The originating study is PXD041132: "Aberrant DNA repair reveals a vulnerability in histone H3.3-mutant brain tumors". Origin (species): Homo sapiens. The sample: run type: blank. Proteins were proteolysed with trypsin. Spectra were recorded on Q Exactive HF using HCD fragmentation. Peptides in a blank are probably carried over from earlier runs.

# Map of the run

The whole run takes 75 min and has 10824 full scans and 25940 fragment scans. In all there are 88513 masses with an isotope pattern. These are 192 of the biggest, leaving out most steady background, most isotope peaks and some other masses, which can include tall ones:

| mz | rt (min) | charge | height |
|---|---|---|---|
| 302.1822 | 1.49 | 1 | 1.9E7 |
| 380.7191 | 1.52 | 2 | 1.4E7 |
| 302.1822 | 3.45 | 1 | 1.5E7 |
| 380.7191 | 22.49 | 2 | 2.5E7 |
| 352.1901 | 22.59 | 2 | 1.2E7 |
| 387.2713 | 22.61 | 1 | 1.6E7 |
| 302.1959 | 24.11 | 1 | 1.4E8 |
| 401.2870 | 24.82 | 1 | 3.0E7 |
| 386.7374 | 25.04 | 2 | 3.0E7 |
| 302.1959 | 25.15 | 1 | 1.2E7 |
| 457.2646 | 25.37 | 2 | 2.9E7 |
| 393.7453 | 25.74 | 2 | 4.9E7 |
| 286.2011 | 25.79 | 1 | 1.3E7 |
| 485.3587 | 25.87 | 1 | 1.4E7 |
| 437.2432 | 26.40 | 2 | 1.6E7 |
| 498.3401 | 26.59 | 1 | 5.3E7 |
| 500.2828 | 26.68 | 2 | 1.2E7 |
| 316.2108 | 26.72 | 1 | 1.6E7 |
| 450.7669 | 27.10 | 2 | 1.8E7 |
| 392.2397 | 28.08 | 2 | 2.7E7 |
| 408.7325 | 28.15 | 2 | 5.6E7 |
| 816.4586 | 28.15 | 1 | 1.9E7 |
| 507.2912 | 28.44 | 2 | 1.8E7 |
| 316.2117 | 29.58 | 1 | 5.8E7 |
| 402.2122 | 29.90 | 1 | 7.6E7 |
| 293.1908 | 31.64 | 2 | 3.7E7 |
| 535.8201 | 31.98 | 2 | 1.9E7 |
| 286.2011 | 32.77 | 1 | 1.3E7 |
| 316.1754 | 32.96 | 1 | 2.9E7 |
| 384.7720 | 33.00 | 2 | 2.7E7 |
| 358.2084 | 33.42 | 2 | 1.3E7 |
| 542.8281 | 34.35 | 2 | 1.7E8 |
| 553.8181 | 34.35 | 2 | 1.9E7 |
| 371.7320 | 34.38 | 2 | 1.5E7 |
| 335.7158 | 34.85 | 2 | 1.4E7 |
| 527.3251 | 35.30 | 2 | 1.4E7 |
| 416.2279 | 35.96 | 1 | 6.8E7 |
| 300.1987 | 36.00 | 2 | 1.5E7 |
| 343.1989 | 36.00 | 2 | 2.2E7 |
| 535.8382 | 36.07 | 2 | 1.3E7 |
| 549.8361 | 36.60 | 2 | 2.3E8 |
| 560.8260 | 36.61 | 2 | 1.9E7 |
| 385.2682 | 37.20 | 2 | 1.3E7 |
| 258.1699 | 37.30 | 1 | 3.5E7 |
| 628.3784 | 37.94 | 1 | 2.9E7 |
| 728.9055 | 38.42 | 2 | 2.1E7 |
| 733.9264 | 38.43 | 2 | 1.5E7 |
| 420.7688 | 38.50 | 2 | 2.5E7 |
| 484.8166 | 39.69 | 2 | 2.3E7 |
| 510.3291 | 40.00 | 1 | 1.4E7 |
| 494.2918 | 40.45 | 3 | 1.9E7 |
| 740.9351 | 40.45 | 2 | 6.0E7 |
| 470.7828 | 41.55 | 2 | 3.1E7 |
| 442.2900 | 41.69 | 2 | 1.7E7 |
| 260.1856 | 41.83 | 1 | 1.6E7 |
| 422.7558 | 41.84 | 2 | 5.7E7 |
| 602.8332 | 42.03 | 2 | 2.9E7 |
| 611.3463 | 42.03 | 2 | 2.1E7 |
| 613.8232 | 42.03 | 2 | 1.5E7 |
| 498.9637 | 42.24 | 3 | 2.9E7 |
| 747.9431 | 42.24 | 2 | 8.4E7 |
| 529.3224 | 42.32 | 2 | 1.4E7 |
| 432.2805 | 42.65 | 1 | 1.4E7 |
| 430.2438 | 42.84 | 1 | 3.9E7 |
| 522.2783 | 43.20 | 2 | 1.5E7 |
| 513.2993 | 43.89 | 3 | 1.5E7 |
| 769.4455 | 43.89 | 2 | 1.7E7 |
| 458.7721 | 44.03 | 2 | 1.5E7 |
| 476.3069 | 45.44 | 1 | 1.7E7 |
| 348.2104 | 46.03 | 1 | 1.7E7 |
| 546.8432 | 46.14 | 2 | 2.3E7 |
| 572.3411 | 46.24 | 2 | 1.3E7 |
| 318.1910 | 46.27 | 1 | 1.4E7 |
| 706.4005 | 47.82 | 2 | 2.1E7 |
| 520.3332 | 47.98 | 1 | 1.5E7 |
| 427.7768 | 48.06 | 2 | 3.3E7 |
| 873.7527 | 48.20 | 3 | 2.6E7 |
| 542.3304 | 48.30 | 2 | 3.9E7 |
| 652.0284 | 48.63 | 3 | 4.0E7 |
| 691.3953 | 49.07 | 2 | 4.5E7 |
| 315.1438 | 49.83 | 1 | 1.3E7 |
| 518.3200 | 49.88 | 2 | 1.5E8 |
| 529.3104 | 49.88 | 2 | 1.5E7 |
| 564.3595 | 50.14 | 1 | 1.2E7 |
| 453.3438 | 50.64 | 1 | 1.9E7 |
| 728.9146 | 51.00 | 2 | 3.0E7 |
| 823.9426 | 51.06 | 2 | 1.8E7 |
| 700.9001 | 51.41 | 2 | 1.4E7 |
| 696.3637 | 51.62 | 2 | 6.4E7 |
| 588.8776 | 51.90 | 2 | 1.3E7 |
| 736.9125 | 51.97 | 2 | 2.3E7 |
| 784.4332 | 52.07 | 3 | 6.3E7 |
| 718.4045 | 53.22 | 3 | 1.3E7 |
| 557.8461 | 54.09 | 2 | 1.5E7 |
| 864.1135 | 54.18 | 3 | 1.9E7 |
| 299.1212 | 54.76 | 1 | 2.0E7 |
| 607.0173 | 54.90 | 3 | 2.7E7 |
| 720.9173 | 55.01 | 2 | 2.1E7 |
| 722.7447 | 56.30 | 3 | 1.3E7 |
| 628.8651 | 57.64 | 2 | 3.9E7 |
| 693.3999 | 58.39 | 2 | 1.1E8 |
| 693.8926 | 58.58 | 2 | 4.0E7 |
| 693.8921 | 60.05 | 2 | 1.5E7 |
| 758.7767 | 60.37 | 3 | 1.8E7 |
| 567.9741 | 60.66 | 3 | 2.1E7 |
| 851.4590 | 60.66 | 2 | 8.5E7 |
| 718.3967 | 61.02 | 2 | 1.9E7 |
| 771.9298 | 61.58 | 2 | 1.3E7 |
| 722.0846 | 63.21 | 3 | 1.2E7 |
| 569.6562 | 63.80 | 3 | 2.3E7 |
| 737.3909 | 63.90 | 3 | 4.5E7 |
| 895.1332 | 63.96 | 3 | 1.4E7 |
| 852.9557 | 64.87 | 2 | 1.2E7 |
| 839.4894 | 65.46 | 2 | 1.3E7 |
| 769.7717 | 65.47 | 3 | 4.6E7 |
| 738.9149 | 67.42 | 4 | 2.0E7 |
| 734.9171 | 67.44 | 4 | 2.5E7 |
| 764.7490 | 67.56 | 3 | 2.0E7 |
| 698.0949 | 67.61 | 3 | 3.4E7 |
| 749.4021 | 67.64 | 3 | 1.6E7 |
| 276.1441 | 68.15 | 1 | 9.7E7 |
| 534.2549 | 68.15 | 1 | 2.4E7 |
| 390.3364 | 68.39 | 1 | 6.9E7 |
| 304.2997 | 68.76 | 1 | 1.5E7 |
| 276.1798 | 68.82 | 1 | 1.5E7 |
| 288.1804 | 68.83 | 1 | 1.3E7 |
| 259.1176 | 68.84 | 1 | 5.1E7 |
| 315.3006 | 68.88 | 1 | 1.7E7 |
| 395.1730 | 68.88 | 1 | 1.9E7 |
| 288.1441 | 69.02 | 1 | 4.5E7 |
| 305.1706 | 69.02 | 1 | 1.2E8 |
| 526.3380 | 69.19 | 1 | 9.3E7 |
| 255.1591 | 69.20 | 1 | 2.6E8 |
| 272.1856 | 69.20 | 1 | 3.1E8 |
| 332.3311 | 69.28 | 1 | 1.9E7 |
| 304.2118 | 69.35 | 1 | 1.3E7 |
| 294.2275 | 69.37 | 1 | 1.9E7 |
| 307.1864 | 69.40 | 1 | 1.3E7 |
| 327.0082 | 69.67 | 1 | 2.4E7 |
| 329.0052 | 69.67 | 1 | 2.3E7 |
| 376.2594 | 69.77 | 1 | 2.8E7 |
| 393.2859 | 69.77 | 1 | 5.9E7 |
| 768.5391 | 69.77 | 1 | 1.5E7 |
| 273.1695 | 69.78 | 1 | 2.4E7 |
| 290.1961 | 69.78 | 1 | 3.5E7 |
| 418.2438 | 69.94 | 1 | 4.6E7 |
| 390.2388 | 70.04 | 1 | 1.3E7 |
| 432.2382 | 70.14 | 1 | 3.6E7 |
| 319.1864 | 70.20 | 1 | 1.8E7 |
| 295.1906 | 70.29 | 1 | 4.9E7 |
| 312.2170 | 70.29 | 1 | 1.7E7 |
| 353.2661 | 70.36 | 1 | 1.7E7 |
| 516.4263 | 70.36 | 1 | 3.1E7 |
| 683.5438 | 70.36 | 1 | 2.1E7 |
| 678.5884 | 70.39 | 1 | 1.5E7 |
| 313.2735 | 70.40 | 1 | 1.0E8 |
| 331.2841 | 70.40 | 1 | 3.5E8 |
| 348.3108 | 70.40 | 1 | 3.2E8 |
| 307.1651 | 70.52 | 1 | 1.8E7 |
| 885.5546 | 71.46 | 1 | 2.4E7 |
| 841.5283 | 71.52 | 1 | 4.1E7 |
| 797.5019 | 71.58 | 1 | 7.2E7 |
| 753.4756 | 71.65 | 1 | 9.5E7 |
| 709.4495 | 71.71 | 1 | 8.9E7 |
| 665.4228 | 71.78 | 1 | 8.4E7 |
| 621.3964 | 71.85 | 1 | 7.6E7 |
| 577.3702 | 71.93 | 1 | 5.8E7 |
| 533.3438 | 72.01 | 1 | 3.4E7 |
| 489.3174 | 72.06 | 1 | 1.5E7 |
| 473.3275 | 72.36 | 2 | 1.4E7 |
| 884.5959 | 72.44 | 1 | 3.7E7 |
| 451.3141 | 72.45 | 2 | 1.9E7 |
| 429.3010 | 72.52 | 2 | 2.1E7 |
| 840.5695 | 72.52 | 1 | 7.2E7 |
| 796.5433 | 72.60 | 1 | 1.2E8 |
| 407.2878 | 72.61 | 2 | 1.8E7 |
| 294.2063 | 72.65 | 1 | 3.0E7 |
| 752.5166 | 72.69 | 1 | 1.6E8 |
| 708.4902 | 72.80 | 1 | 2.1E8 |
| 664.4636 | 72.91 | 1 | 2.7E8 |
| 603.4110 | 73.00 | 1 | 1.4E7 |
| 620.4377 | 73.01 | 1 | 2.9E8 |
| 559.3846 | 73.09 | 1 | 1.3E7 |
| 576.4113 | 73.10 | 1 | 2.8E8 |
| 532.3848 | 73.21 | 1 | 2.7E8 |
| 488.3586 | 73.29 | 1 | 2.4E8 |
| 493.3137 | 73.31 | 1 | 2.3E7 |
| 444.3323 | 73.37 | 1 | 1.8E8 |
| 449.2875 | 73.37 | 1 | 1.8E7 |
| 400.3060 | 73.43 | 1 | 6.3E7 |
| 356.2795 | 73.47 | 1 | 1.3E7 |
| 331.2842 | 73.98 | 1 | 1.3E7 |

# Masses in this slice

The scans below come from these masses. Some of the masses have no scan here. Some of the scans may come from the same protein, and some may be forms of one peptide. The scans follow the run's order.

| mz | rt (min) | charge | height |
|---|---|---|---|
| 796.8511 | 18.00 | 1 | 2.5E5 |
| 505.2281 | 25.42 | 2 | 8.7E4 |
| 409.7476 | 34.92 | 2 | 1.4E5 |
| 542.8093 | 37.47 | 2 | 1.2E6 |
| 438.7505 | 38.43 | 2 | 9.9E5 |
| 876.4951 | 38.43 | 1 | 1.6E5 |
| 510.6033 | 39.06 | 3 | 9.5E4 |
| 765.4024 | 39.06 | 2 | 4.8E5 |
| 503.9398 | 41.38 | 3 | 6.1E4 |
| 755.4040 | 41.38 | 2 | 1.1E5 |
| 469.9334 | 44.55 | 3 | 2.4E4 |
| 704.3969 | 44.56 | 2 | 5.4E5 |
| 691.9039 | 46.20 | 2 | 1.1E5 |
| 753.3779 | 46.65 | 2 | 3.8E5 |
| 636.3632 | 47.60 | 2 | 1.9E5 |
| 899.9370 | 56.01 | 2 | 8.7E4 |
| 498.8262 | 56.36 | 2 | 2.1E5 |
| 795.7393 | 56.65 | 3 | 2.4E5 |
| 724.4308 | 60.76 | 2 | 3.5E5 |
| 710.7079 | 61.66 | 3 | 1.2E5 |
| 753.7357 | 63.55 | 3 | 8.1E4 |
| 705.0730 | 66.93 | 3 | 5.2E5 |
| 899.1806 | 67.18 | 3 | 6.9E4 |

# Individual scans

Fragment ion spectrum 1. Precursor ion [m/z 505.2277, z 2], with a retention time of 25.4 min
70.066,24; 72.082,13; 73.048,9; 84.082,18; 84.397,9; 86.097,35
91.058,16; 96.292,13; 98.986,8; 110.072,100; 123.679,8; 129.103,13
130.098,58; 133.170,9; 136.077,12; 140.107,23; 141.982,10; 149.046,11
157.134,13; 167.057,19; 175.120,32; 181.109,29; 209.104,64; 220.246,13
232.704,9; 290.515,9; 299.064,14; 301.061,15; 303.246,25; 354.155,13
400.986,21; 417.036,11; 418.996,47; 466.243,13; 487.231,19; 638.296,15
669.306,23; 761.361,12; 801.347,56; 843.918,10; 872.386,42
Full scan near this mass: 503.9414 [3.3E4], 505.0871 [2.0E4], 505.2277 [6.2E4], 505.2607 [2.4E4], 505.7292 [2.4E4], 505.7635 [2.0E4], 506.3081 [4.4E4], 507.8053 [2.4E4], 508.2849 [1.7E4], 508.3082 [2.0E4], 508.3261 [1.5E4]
Assigned peaks: imm(H) at 110.072; b2 at 209.104; y6 at 801.347; y7 at 872.386; y1 at 175.120; a2 at 181.109; y5 at 638.296; b3-H2O at 354.155; y3 at 466.243; imm(Y) at 136.077
Putative peptide: HAYGDQYR
Confidence in the match: 98%
Other possibilities: n/a

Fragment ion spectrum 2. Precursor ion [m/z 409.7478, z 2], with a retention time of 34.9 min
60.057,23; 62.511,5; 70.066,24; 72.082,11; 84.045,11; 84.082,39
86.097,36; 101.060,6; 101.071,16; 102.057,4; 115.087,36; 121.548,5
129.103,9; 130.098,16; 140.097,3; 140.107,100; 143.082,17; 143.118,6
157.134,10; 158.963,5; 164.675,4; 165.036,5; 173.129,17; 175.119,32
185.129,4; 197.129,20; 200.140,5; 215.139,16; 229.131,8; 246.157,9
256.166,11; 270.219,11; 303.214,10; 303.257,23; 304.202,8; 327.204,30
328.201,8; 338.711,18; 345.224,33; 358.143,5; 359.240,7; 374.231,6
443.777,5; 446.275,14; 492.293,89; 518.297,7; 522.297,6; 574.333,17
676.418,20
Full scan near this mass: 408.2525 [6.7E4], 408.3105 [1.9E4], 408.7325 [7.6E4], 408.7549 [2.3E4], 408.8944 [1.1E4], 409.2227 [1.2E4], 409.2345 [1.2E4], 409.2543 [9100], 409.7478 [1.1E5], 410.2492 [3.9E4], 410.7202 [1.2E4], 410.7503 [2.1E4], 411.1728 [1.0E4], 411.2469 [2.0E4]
Assigned peaks: y4 at 492.293; a2 at 115.087; y3 at 345.224; y1 at 175.119; b3 at 327.204; y5 at 676.418; y5++ at 338.711; b2 at 143.082; imm(V) at 72.082; y2 at 246.157; y3-NH3 at 328.201; y2-NH3 at 229.131; y6++ at 374.231
Putative peptide: AAK[+56.0262]FVAR
Confidence in the match: 90%
Other possibilities: n/a

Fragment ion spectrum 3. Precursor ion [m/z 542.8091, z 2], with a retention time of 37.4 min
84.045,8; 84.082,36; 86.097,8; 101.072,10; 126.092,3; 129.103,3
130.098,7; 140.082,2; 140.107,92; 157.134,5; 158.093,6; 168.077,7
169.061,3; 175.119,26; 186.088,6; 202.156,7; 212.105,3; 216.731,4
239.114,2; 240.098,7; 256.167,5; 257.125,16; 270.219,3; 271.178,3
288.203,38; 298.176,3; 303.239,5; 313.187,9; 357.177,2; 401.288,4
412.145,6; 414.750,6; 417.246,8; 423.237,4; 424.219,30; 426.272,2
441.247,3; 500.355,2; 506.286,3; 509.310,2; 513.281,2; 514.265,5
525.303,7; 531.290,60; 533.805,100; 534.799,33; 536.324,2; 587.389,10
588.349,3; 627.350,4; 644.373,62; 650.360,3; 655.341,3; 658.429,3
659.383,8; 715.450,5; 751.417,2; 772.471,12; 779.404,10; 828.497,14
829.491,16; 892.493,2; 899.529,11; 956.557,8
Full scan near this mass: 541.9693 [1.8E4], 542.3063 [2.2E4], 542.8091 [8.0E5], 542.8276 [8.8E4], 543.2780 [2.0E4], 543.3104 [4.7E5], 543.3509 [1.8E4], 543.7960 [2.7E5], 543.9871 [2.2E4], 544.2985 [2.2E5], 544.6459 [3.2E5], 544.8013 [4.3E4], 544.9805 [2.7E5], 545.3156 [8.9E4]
Assigned peaks: precursor-H2O++ at 533.805; y5 at 644.373; y4 at 531.290; y2 at 288.203; b4-NH3 at 424.219; y1 at 175.119; b3 at 257.125; y6 at 828.497; y7 at 899.529; b7-H2O at 779.404; a1 at 101.072; GAK[+56.0262] internal at 313.187; imm(E-H2O) at 84.045; y8 at 956.557; imm(L/I) at 86.097; y3 at 417.246; b3-NH3 at 240.098; b2-H2O at 168.077; y6++ at 414.750; b2 at 186.088; a2 at 158.093; y4-NH3 at 514.265; AK[+56.0262] internal at 256.167; b4-H2O at 423.237; y5-NH3 at 627.350; b4 at 441.247; b2-NH3 at 169.061; y2-NH3 at 271.178; b6-H2O at 650.360; INE internal at 357.177; GAK[+56.0262]I internal at 426.272; b3-H2O at 239.114; b5-H2O at 536.324; y4-H2O at 513.281; b8-H2O at 892.493
Putative peptide: QGAK[+56.0262]INEIR
Confidence in the match: 90%
Other possibilities: n/a

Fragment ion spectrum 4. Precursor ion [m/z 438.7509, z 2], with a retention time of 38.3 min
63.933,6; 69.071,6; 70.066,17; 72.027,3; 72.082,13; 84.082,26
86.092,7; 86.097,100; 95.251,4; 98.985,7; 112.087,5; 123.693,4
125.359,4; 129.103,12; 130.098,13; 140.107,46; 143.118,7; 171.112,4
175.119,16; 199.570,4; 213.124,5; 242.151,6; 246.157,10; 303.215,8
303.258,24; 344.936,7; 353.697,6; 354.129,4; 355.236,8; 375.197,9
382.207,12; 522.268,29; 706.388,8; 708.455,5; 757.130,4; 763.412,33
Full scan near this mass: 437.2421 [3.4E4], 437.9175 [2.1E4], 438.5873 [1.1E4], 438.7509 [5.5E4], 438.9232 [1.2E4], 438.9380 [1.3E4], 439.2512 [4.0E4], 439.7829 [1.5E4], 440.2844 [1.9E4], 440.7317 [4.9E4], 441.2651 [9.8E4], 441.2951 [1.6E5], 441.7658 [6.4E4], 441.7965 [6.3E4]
Assigned peaks: imm(L/I) at 86.097; y6 at 763.412; y4 at 522.268; y1 at 175.119; y6++ at 382.207; y2 at 246.157; y3 at 375.197; b3 at 355.236; y5 at 706.388; a2 at 143.118; GK[+56.0262] internal at 242.151; y5++ at 353.697; imm(R-NH3) at 112.087; b2 at 171.112
Putative peptide: IGK[+56.0262]FEAR
Confidence in the match: 90%
Other possibilities: n/a

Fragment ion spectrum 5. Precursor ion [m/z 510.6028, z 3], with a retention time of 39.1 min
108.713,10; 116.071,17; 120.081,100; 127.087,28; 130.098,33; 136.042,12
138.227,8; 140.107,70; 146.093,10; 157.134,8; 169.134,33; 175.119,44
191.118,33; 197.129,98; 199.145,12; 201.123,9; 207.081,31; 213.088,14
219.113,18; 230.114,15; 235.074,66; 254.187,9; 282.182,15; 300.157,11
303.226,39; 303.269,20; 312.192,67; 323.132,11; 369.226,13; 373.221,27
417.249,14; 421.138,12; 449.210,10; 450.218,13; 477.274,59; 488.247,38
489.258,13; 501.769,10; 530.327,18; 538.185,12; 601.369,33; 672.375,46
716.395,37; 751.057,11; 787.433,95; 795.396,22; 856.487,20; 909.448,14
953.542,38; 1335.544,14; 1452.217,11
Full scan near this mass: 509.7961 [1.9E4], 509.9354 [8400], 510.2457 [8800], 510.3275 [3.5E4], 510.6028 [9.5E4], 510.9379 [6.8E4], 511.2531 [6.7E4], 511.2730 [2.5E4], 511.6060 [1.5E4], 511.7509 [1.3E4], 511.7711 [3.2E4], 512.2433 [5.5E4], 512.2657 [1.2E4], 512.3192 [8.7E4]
Assigned peaks: imm(F) at 120.081; y7++ at 477.274; y5 at 672.375; y1 at 175.119; y7 at 953.542; y4 at 488.247; a2 at 191.118; y3 at 373.221; y6 at 856.487; b2 at 219.113; b4 at 449.210
Putative peptide: FAETQPK[+56.0262]K[+56.0262]DTPR
Confidence in the match: 90%
Other possibilities: n/a

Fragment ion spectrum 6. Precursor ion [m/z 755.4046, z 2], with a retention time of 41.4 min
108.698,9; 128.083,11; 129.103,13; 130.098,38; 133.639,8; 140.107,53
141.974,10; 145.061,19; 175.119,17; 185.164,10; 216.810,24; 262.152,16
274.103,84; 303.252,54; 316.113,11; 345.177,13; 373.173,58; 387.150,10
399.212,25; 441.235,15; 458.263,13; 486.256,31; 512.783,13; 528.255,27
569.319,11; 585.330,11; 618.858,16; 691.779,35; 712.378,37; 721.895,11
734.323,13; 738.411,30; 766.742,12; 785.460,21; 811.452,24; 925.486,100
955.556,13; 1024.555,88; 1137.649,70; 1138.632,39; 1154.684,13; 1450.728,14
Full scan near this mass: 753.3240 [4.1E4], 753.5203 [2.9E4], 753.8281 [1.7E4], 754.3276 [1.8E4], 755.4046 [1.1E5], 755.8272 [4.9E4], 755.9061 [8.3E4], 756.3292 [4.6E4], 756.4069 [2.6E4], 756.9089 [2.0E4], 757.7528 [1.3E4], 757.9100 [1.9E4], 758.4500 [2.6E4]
Assigned peaks: y7 at 925.486; y8 at 1024.555; b3 at 274.103; y9 at 1137.649; b4 at 373.173; y5 at 712.378; b5 at 486.256; y4 at 528.255; y3 at 399.212; y6 at 811.452; b2 at 145.061; y1 at 175.119; y10++ at 618.858; y2 at 262.152; y8++ at 512.783; a4 at 345.177; a5 at 458.263; y9++ at 569.319; b6 at 585.330
Putative peptide: SGEVLVNVK[+56.0262]EHSR
Confidence in the match: 90%
Other possibilities: n/a

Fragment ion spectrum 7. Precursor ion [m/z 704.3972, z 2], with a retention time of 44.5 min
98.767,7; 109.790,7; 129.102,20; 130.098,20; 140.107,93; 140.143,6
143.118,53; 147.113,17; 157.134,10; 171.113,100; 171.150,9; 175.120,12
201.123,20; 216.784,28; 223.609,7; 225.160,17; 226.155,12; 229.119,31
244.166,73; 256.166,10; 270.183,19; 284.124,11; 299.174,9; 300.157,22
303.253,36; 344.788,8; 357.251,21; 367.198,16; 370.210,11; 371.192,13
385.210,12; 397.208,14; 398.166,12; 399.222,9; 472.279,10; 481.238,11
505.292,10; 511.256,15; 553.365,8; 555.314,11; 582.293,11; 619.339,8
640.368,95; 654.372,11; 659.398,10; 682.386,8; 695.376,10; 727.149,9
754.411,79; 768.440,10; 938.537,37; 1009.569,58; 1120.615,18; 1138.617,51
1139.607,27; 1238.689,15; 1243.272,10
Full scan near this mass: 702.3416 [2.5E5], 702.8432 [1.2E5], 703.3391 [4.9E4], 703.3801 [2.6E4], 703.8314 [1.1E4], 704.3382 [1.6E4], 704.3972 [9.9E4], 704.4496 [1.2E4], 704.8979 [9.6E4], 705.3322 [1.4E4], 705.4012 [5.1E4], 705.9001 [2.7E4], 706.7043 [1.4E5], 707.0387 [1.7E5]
Assigned peaks: b2 at 171.113; y6 at 640.368; y7 at 754.411; y2 at 244.166; y9 at 1009.569; a2 at 143.118; y10 at 1138.617; y8 at 938.537; VE internal at 229.119; AVE internal at 300.157; y3 at 357.251; y1-H2O at 129.102; VE-CO internal at 201.123; b3 at 270.183; y10-H2O at 1120.615; y1 at 147.113; EAK[+56.0262]-H2O internal at 367.198; PADL internal at 397.208; AVEA internal at 371.192; y2-H2O at 226.155; EAK[+56.0262] internal at 385.210; NPAD internal at 398.166; PAD internal at 284.124; b6 at 654.372; AK[+56.0262]N internal at 370.210; y4 at 472.279; y9++ at 505.292; AK[+56.0262] internal at 256.166; b7 at 768.440; b4 at 399.222; K[+56.0262]N internal at 299.174; y11++ at 619.339
Putative peptide: VAVEAK[+56.0262]NPADLPK
Confidence in the match: 90%
Other possibilities: n/a

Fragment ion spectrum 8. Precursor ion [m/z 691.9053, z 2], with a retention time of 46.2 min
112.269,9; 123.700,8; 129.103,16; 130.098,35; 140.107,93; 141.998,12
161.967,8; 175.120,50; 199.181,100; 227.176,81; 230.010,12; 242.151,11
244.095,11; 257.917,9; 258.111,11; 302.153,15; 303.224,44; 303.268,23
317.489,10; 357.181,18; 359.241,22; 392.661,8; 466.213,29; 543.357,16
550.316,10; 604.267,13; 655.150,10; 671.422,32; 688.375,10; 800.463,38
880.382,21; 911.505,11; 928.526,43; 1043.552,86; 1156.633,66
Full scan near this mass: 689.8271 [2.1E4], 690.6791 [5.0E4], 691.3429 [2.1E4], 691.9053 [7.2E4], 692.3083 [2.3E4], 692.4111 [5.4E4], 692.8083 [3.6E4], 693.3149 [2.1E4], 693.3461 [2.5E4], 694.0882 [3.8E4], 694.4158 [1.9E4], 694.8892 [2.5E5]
Assigned peaks: a2 at 199.181; y7 at 1043.552; b2 at 227.176; y8 at 1156.633; y1 at 175.120; y6 at 928.526; y5 at 800.463; y4 at 671.422; y2 at 359.241; y3 at 543.357; DQ internal at 244.095; QE internal at 258.111
Putative peptide: LLLDQEQK[+56.0262]K[+56.0262]R
Confidence in the match: 90%
Other possibilities: n/a

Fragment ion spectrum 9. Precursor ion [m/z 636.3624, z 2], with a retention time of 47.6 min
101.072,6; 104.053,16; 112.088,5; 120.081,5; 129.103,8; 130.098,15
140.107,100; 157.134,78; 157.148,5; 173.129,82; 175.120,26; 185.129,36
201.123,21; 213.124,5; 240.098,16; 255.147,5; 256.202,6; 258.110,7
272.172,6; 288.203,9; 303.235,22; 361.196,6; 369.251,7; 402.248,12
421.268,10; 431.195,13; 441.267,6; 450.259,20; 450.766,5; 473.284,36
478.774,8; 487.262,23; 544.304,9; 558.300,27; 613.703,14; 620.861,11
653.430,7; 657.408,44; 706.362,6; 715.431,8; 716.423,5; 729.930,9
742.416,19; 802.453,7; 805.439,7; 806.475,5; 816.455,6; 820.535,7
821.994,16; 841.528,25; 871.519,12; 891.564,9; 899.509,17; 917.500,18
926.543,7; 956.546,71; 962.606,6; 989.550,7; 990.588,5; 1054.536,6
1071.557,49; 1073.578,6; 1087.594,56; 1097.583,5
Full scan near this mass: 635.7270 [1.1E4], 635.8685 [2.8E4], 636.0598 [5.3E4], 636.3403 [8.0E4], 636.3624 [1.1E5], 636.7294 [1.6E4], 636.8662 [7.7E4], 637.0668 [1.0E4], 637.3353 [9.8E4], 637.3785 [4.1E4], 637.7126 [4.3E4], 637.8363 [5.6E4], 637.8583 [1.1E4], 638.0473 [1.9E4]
Assigned peaks: a2 at 157.134; y7 at 956.546; y8 at 1087.594; y5 at 657.408; b2 at 185.129; y4 at 473.284; y1 at 175.120; y6 at 841.528; imm(M) at 104.053; b4 at 431.195; y3 at 402.248; y6++ at 421.268; y2 at 288.203; y8++ at 544.304; y7++ at 478.774; K[+56.0262]K[+56.0262] internal at 369.251; imm(R-NH3) at 112.088; b9 at 1097.583
Putative peptide: AIMDK[+56.0262]K[+56.0262]ANIR
Confidence in the match: 90%
Other possibilities: n/a

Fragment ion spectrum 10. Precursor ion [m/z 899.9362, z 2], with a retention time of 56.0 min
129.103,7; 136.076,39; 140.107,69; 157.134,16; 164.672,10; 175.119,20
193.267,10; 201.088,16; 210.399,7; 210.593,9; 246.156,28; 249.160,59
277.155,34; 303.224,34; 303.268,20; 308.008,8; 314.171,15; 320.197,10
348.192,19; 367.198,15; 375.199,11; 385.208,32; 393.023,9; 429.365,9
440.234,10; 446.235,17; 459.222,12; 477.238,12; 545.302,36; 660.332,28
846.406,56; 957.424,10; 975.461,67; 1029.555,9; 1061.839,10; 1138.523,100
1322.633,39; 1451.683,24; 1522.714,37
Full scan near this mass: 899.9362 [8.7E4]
Assigned peaks: y9 at 1138.523; y8 at 975.461; a2 at 249.160; y7 at 846.406; y10 at 1322.633; imm(Y) at 136.076; y12 at 1522.714; y5 at 545.302; b2 at 277.155; AEK[+56.0262] internal at 385.208; y6 at 660.332; y2 at 246.156; y11 at 1451.683; y1 at 175.119; b3 at 348.192; y4 at 446.235; AE internal at 201.088; AEK[+56.0262]-H2O internal at 367.198; EK[+56.0262] internal at 314.171; b4 at 477.238; b4-H2O at 459.222; y3 at 375.199; a3 at 320.197
Putative peptide: YLAEK[+56.0262]YEWDVAEAR
Confidence in the match: 90%
Other possibilities: n/a

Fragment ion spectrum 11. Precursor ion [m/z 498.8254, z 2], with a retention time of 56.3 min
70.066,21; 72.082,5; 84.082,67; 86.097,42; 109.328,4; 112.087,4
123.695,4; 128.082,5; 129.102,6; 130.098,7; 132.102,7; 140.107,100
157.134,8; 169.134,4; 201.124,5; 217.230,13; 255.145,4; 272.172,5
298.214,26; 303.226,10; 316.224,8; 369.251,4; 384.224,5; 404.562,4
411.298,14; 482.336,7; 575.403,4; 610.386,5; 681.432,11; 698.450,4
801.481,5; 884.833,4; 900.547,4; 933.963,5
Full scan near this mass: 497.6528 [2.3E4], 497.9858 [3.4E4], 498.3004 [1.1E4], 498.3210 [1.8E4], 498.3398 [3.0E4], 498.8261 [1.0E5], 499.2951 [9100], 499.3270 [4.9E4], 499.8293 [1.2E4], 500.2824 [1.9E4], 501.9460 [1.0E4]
Assigned peaks: imm(L/I) at 86.097; b2 at 298.214; b3 at 411.298; b6 at 681.432; y2 at 316.224; b4 at 482.336; y1 at 132.102; QAK[+56.0262] internal at 384.224; y3-H2O at 369.251
Putative peptide: IK[+56.0262]LAQAK[+56.0262]L
Confidence in the match: 90%
Other possibilities: n/a

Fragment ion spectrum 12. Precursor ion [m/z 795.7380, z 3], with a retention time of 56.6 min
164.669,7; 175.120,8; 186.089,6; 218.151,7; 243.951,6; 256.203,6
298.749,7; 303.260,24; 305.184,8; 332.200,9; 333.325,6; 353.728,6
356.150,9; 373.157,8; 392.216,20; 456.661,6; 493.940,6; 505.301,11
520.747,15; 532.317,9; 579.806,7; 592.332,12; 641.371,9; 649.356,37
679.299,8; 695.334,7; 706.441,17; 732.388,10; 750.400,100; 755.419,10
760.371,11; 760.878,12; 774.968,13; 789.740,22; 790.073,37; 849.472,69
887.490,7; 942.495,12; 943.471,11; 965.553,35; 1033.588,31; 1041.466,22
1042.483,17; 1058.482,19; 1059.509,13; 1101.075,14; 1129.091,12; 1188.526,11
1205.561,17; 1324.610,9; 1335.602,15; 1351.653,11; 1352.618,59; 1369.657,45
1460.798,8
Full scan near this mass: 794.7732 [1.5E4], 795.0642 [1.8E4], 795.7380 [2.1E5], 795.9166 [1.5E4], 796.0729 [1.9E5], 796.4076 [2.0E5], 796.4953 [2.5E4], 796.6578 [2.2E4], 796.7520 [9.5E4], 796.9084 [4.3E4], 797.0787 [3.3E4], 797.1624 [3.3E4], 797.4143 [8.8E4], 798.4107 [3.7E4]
Assigned peaks: y8 at 750.400; y9 at 849.472; b12 at 1352.618; y7 at 649.356; precursor-NH3+++ at 790.073; y10 at 1033.588; precursor-H2O+++ at 789.740; b10-NH3 at 1041.466; y4 at 392.216; b10 at 1058.482; b11 at 1205.561; b10-H2O++ at 520.747; b12-NH3 at 1335.602; b13-NH3++ isotope at 760.878; y6 at 592.332; y21++ at 1129.091; y17++ at 942.495; y5 at 505.301; b13-NH3++ at 760.371; b9 at 943.471; b11-NH3 at 1188.526; y8-H2O at 732.388; FK[+56.0262] internal at 332.200; FK[+56.0262]VT internal at 532.317; y3 at 305.184; y2 at 218.151; b2 at 186.089
Putative peptide: QGSTQGRLDDFFK[+56.0262]VTGSLSSAK
Confidence in the match: 90%
Other possibilities: n/a

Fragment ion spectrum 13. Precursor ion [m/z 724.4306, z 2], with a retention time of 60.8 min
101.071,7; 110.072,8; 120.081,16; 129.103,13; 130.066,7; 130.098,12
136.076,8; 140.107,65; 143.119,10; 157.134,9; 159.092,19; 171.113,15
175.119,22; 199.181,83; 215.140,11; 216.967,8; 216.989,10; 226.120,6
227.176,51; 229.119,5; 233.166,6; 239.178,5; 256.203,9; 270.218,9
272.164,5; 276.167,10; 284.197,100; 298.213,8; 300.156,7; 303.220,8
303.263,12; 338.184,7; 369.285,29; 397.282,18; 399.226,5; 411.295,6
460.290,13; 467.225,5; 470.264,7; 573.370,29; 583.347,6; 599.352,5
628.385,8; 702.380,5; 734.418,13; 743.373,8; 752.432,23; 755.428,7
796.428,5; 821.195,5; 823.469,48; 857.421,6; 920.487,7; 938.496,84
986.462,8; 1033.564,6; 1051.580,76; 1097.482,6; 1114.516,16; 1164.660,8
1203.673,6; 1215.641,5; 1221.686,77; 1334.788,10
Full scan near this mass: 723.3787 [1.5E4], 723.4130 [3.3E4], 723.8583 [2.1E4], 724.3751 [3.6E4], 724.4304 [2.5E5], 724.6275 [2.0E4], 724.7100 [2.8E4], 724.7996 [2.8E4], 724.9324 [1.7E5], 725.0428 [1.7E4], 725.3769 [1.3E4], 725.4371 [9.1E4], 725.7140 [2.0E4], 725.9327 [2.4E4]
Assigned peaks: b3 at 284.197; y7 at 938.496; a2 at 199.181; y10 at 1221.686; y8 at 1051.580; b2 at 227.176; y6 at 823.469; a4 at 369.285; y5 at 752.432; y1 at 175.119; b4 at 397.282; LG internal at 171.113; y5-H2O at 734.418; y2 at 276.167; LG-CO internal at 143.119; a3 at 256.203; imm(Y) at 136.076; y9 at 1164.660; LDA internal at 300.156; y7-H2O at 920.487; y8-H2O at 1033.564; y10-H2O at 1203.673; GLLD internal at 399.226; LD internal at 229.119
Putative peptide: ILGLLDAYLK[+72.0211]TR
Confidence in the match: 75%
Other possibilities: none of these (25%)

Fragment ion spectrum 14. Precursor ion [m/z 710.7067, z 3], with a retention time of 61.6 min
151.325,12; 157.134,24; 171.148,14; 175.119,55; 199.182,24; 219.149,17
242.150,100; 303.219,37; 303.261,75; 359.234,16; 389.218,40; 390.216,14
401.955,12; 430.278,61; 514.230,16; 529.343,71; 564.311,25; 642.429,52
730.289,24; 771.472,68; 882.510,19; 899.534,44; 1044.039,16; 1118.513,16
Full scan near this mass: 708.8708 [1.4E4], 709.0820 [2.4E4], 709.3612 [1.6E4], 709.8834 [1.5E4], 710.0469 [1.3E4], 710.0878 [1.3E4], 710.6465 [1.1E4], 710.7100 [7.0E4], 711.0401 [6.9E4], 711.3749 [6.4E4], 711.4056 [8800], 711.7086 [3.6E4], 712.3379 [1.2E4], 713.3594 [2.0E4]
Assigned peaks: b2 at 242.150; y4 at 529.343; y6 at 771.472; y3 at 430.278; y1 at 175.119; y5 at 642.429; y7 at 899.534; b3 at 389.218; y7-NH3 at 882.510
Putative peptide: GK[+56.0262]FPDATETDLQELVAK[+56.0262]R
Confidence in the match: 90%
Other possibilities: n/a

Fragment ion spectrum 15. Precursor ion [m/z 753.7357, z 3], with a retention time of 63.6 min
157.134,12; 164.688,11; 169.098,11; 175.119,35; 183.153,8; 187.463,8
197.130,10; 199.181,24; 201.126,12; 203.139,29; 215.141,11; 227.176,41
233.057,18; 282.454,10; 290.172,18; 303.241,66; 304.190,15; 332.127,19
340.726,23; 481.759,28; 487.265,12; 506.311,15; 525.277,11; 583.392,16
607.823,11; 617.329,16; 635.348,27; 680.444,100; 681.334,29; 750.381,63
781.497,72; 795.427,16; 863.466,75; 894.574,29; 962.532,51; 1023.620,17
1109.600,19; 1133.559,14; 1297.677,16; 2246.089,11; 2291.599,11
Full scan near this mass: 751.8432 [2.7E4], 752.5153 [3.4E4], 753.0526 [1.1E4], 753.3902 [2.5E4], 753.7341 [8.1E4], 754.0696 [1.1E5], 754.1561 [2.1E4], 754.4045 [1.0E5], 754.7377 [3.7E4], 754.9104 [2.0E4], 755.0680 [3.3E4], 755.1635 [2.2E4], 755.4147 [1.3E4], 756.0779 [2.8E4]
Assigned peaks: y6 at 863.466; y5 at 750.381; y7 at 962.532; y1 at 175.119; b6 at 681.334; b8++ at 481.759; y4 at 635.348; y8 at 1109.600; b11 at 1297.677; PK[+56.0262]STF internal at 617.329; y3 at 506.311; b10-NH3 at 1133.559; b9++ at 525.277
Putative peptide: DPFAHLPK[+56.0262]STFVLDEFK[+56.0262]R
Confidence in the match: 90%
Other possibilities: n/a

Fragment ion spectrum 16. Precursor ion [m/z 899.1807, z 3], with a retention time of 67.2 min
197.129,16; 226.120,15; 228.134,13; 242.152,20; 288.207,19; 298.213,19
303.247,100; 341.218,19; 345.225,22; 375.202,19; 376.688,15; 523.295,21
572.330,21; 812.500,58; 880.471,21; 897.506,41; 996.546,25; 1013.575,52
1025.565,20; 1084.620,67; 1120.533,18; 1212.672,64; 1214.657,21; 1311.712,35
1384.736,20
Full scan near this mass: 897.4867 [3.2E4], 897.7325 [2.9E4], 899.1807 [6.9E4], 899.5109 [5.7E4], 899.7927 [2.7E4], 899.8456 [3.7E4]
Assigned peaks: y11 at 1084.620; y12 at 1212.672; y8 at 812.500; y10 at 1013.575; b8 at 897.506; y10-NH3 at 996.546; y3 at 345.225; b8-NH3 at 880.471; b10++ at 572.330; QL internal at 242.152; b2 at 298.213; y2 at 288.207; VQL internal at 341.218; FVQ internal at 375.202; VQ internal at 228.134
Putative peptide: LK[+56.0262]SIDNGIFVQLVQANSPASLVGLR
Confidence in the match: 40%
Other possibilities: none of these (60%)

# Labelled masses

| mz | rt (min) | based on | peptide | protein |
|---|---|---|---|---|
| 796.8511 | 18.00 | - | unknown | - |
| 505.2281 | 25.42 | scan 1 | HAYGDQYR | IDH1 |
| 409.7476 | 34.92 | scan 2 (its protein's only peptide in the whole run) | AAK[+56.0262]FVAR | COPB2 (rests on one peptide) |
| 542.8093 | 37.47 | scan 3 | QGAK[+56.0262]INEIR | PCBP2 |
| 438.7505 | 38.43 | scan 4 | IGK[+56.0262]FEAR | EIF3I |
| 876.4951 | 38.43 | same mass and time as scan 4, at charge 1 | IGK[+56.0262]FEAR | EIF3I |
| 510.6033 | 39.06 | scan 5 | FAETQPK[+56.0262]K[+56.0262]DTPR | EEF1G |
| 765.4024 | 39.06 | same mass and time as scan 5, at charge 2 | FAETQPK[+56.0262]K[+56.0262]DTPR | EEF1G |
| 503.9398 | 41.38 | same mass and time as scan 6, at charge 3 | SGEVLVNVK[+56.0262]EHSR | EIF3I |
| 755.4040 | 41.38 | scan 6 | SGEVLVNVK[+56.0262]EHSR | EIF3I |
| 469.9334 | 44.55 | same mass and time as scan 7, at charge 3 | VAVEAK[+56.0262]NPADLPK | EEF2 |
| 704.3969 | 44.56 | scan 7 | VAVEAK[+56.0262]NPADLPK | EEF2 |
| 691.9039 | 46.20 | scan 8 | LLLDQEQK[+56.0262]K[+56.0262]R | DNAJC8 |
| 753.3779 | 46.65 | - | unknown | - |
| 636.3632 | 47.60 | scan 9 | AIMDK[+56.0262]K[+56.0262]ANIR | EEF2 |
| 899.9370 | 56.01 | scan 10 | YLAEK[+56.0262]YEWDVAEAR | EEF2 |
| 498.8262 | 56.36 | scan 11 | IK[+56.0262]LAQAK[+56.0262]L | IDH1 |
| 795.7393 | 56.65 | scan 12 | QGSTQGRLDDFFK[+56.0262]VTGSLSSAK | FEN1 |
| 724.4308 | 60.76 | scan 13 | ILGLLDAYLK[+72.0211]TR (uncertain) | EEF1G, if the peptide is right |
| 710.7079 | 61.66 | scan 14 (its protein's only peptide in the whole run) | GK[+56.0262]FPDATETDLQELVAK[+56.0262]R | GC of Bos taurus, a contaminant (rests on one peptide) |
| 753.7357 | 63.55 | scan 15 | DPFAHLPK[+56.0262]STFVLDEFK[+56.0262]R | EEF1G |
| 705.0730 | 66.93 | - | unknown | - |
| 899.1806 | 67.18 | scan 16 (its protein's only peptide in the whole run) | LK[+56.0262]SIDNGIFVQLVQANSPASLVGLR (only a guess) | SDCBP, if the peptide is right (rests on one peptide) |

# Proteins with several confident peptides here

- Scans 1 and 11: 2 peptides of Isocitrate dehydrogenase [NADP] cytoplasmic (IDH1, O75874). These scans cover residues 133-140 and 407-414 of its 414 residues.
- Scans 4 and 6: 2 peptides of Eukaryotic translation initiation factor 3 subunit I (EIF3I, Q13347). These scans cover residues 177-189 and 262-268 of its 325 residues.
- Scans 5 and 15: 2 peptides of Elongation factor 1-gamma (EEF1G, P26641). These scans cover residues 221-232 and 278-295 of its 437 residues. Scan 13 may belong here too.
- Scans 7, 9 and 10: 3 peptides of Elongation factor 2 (EEF2, P13639). These scans cover residues 11-20, 507-519 and 634-647 of its 858 residues.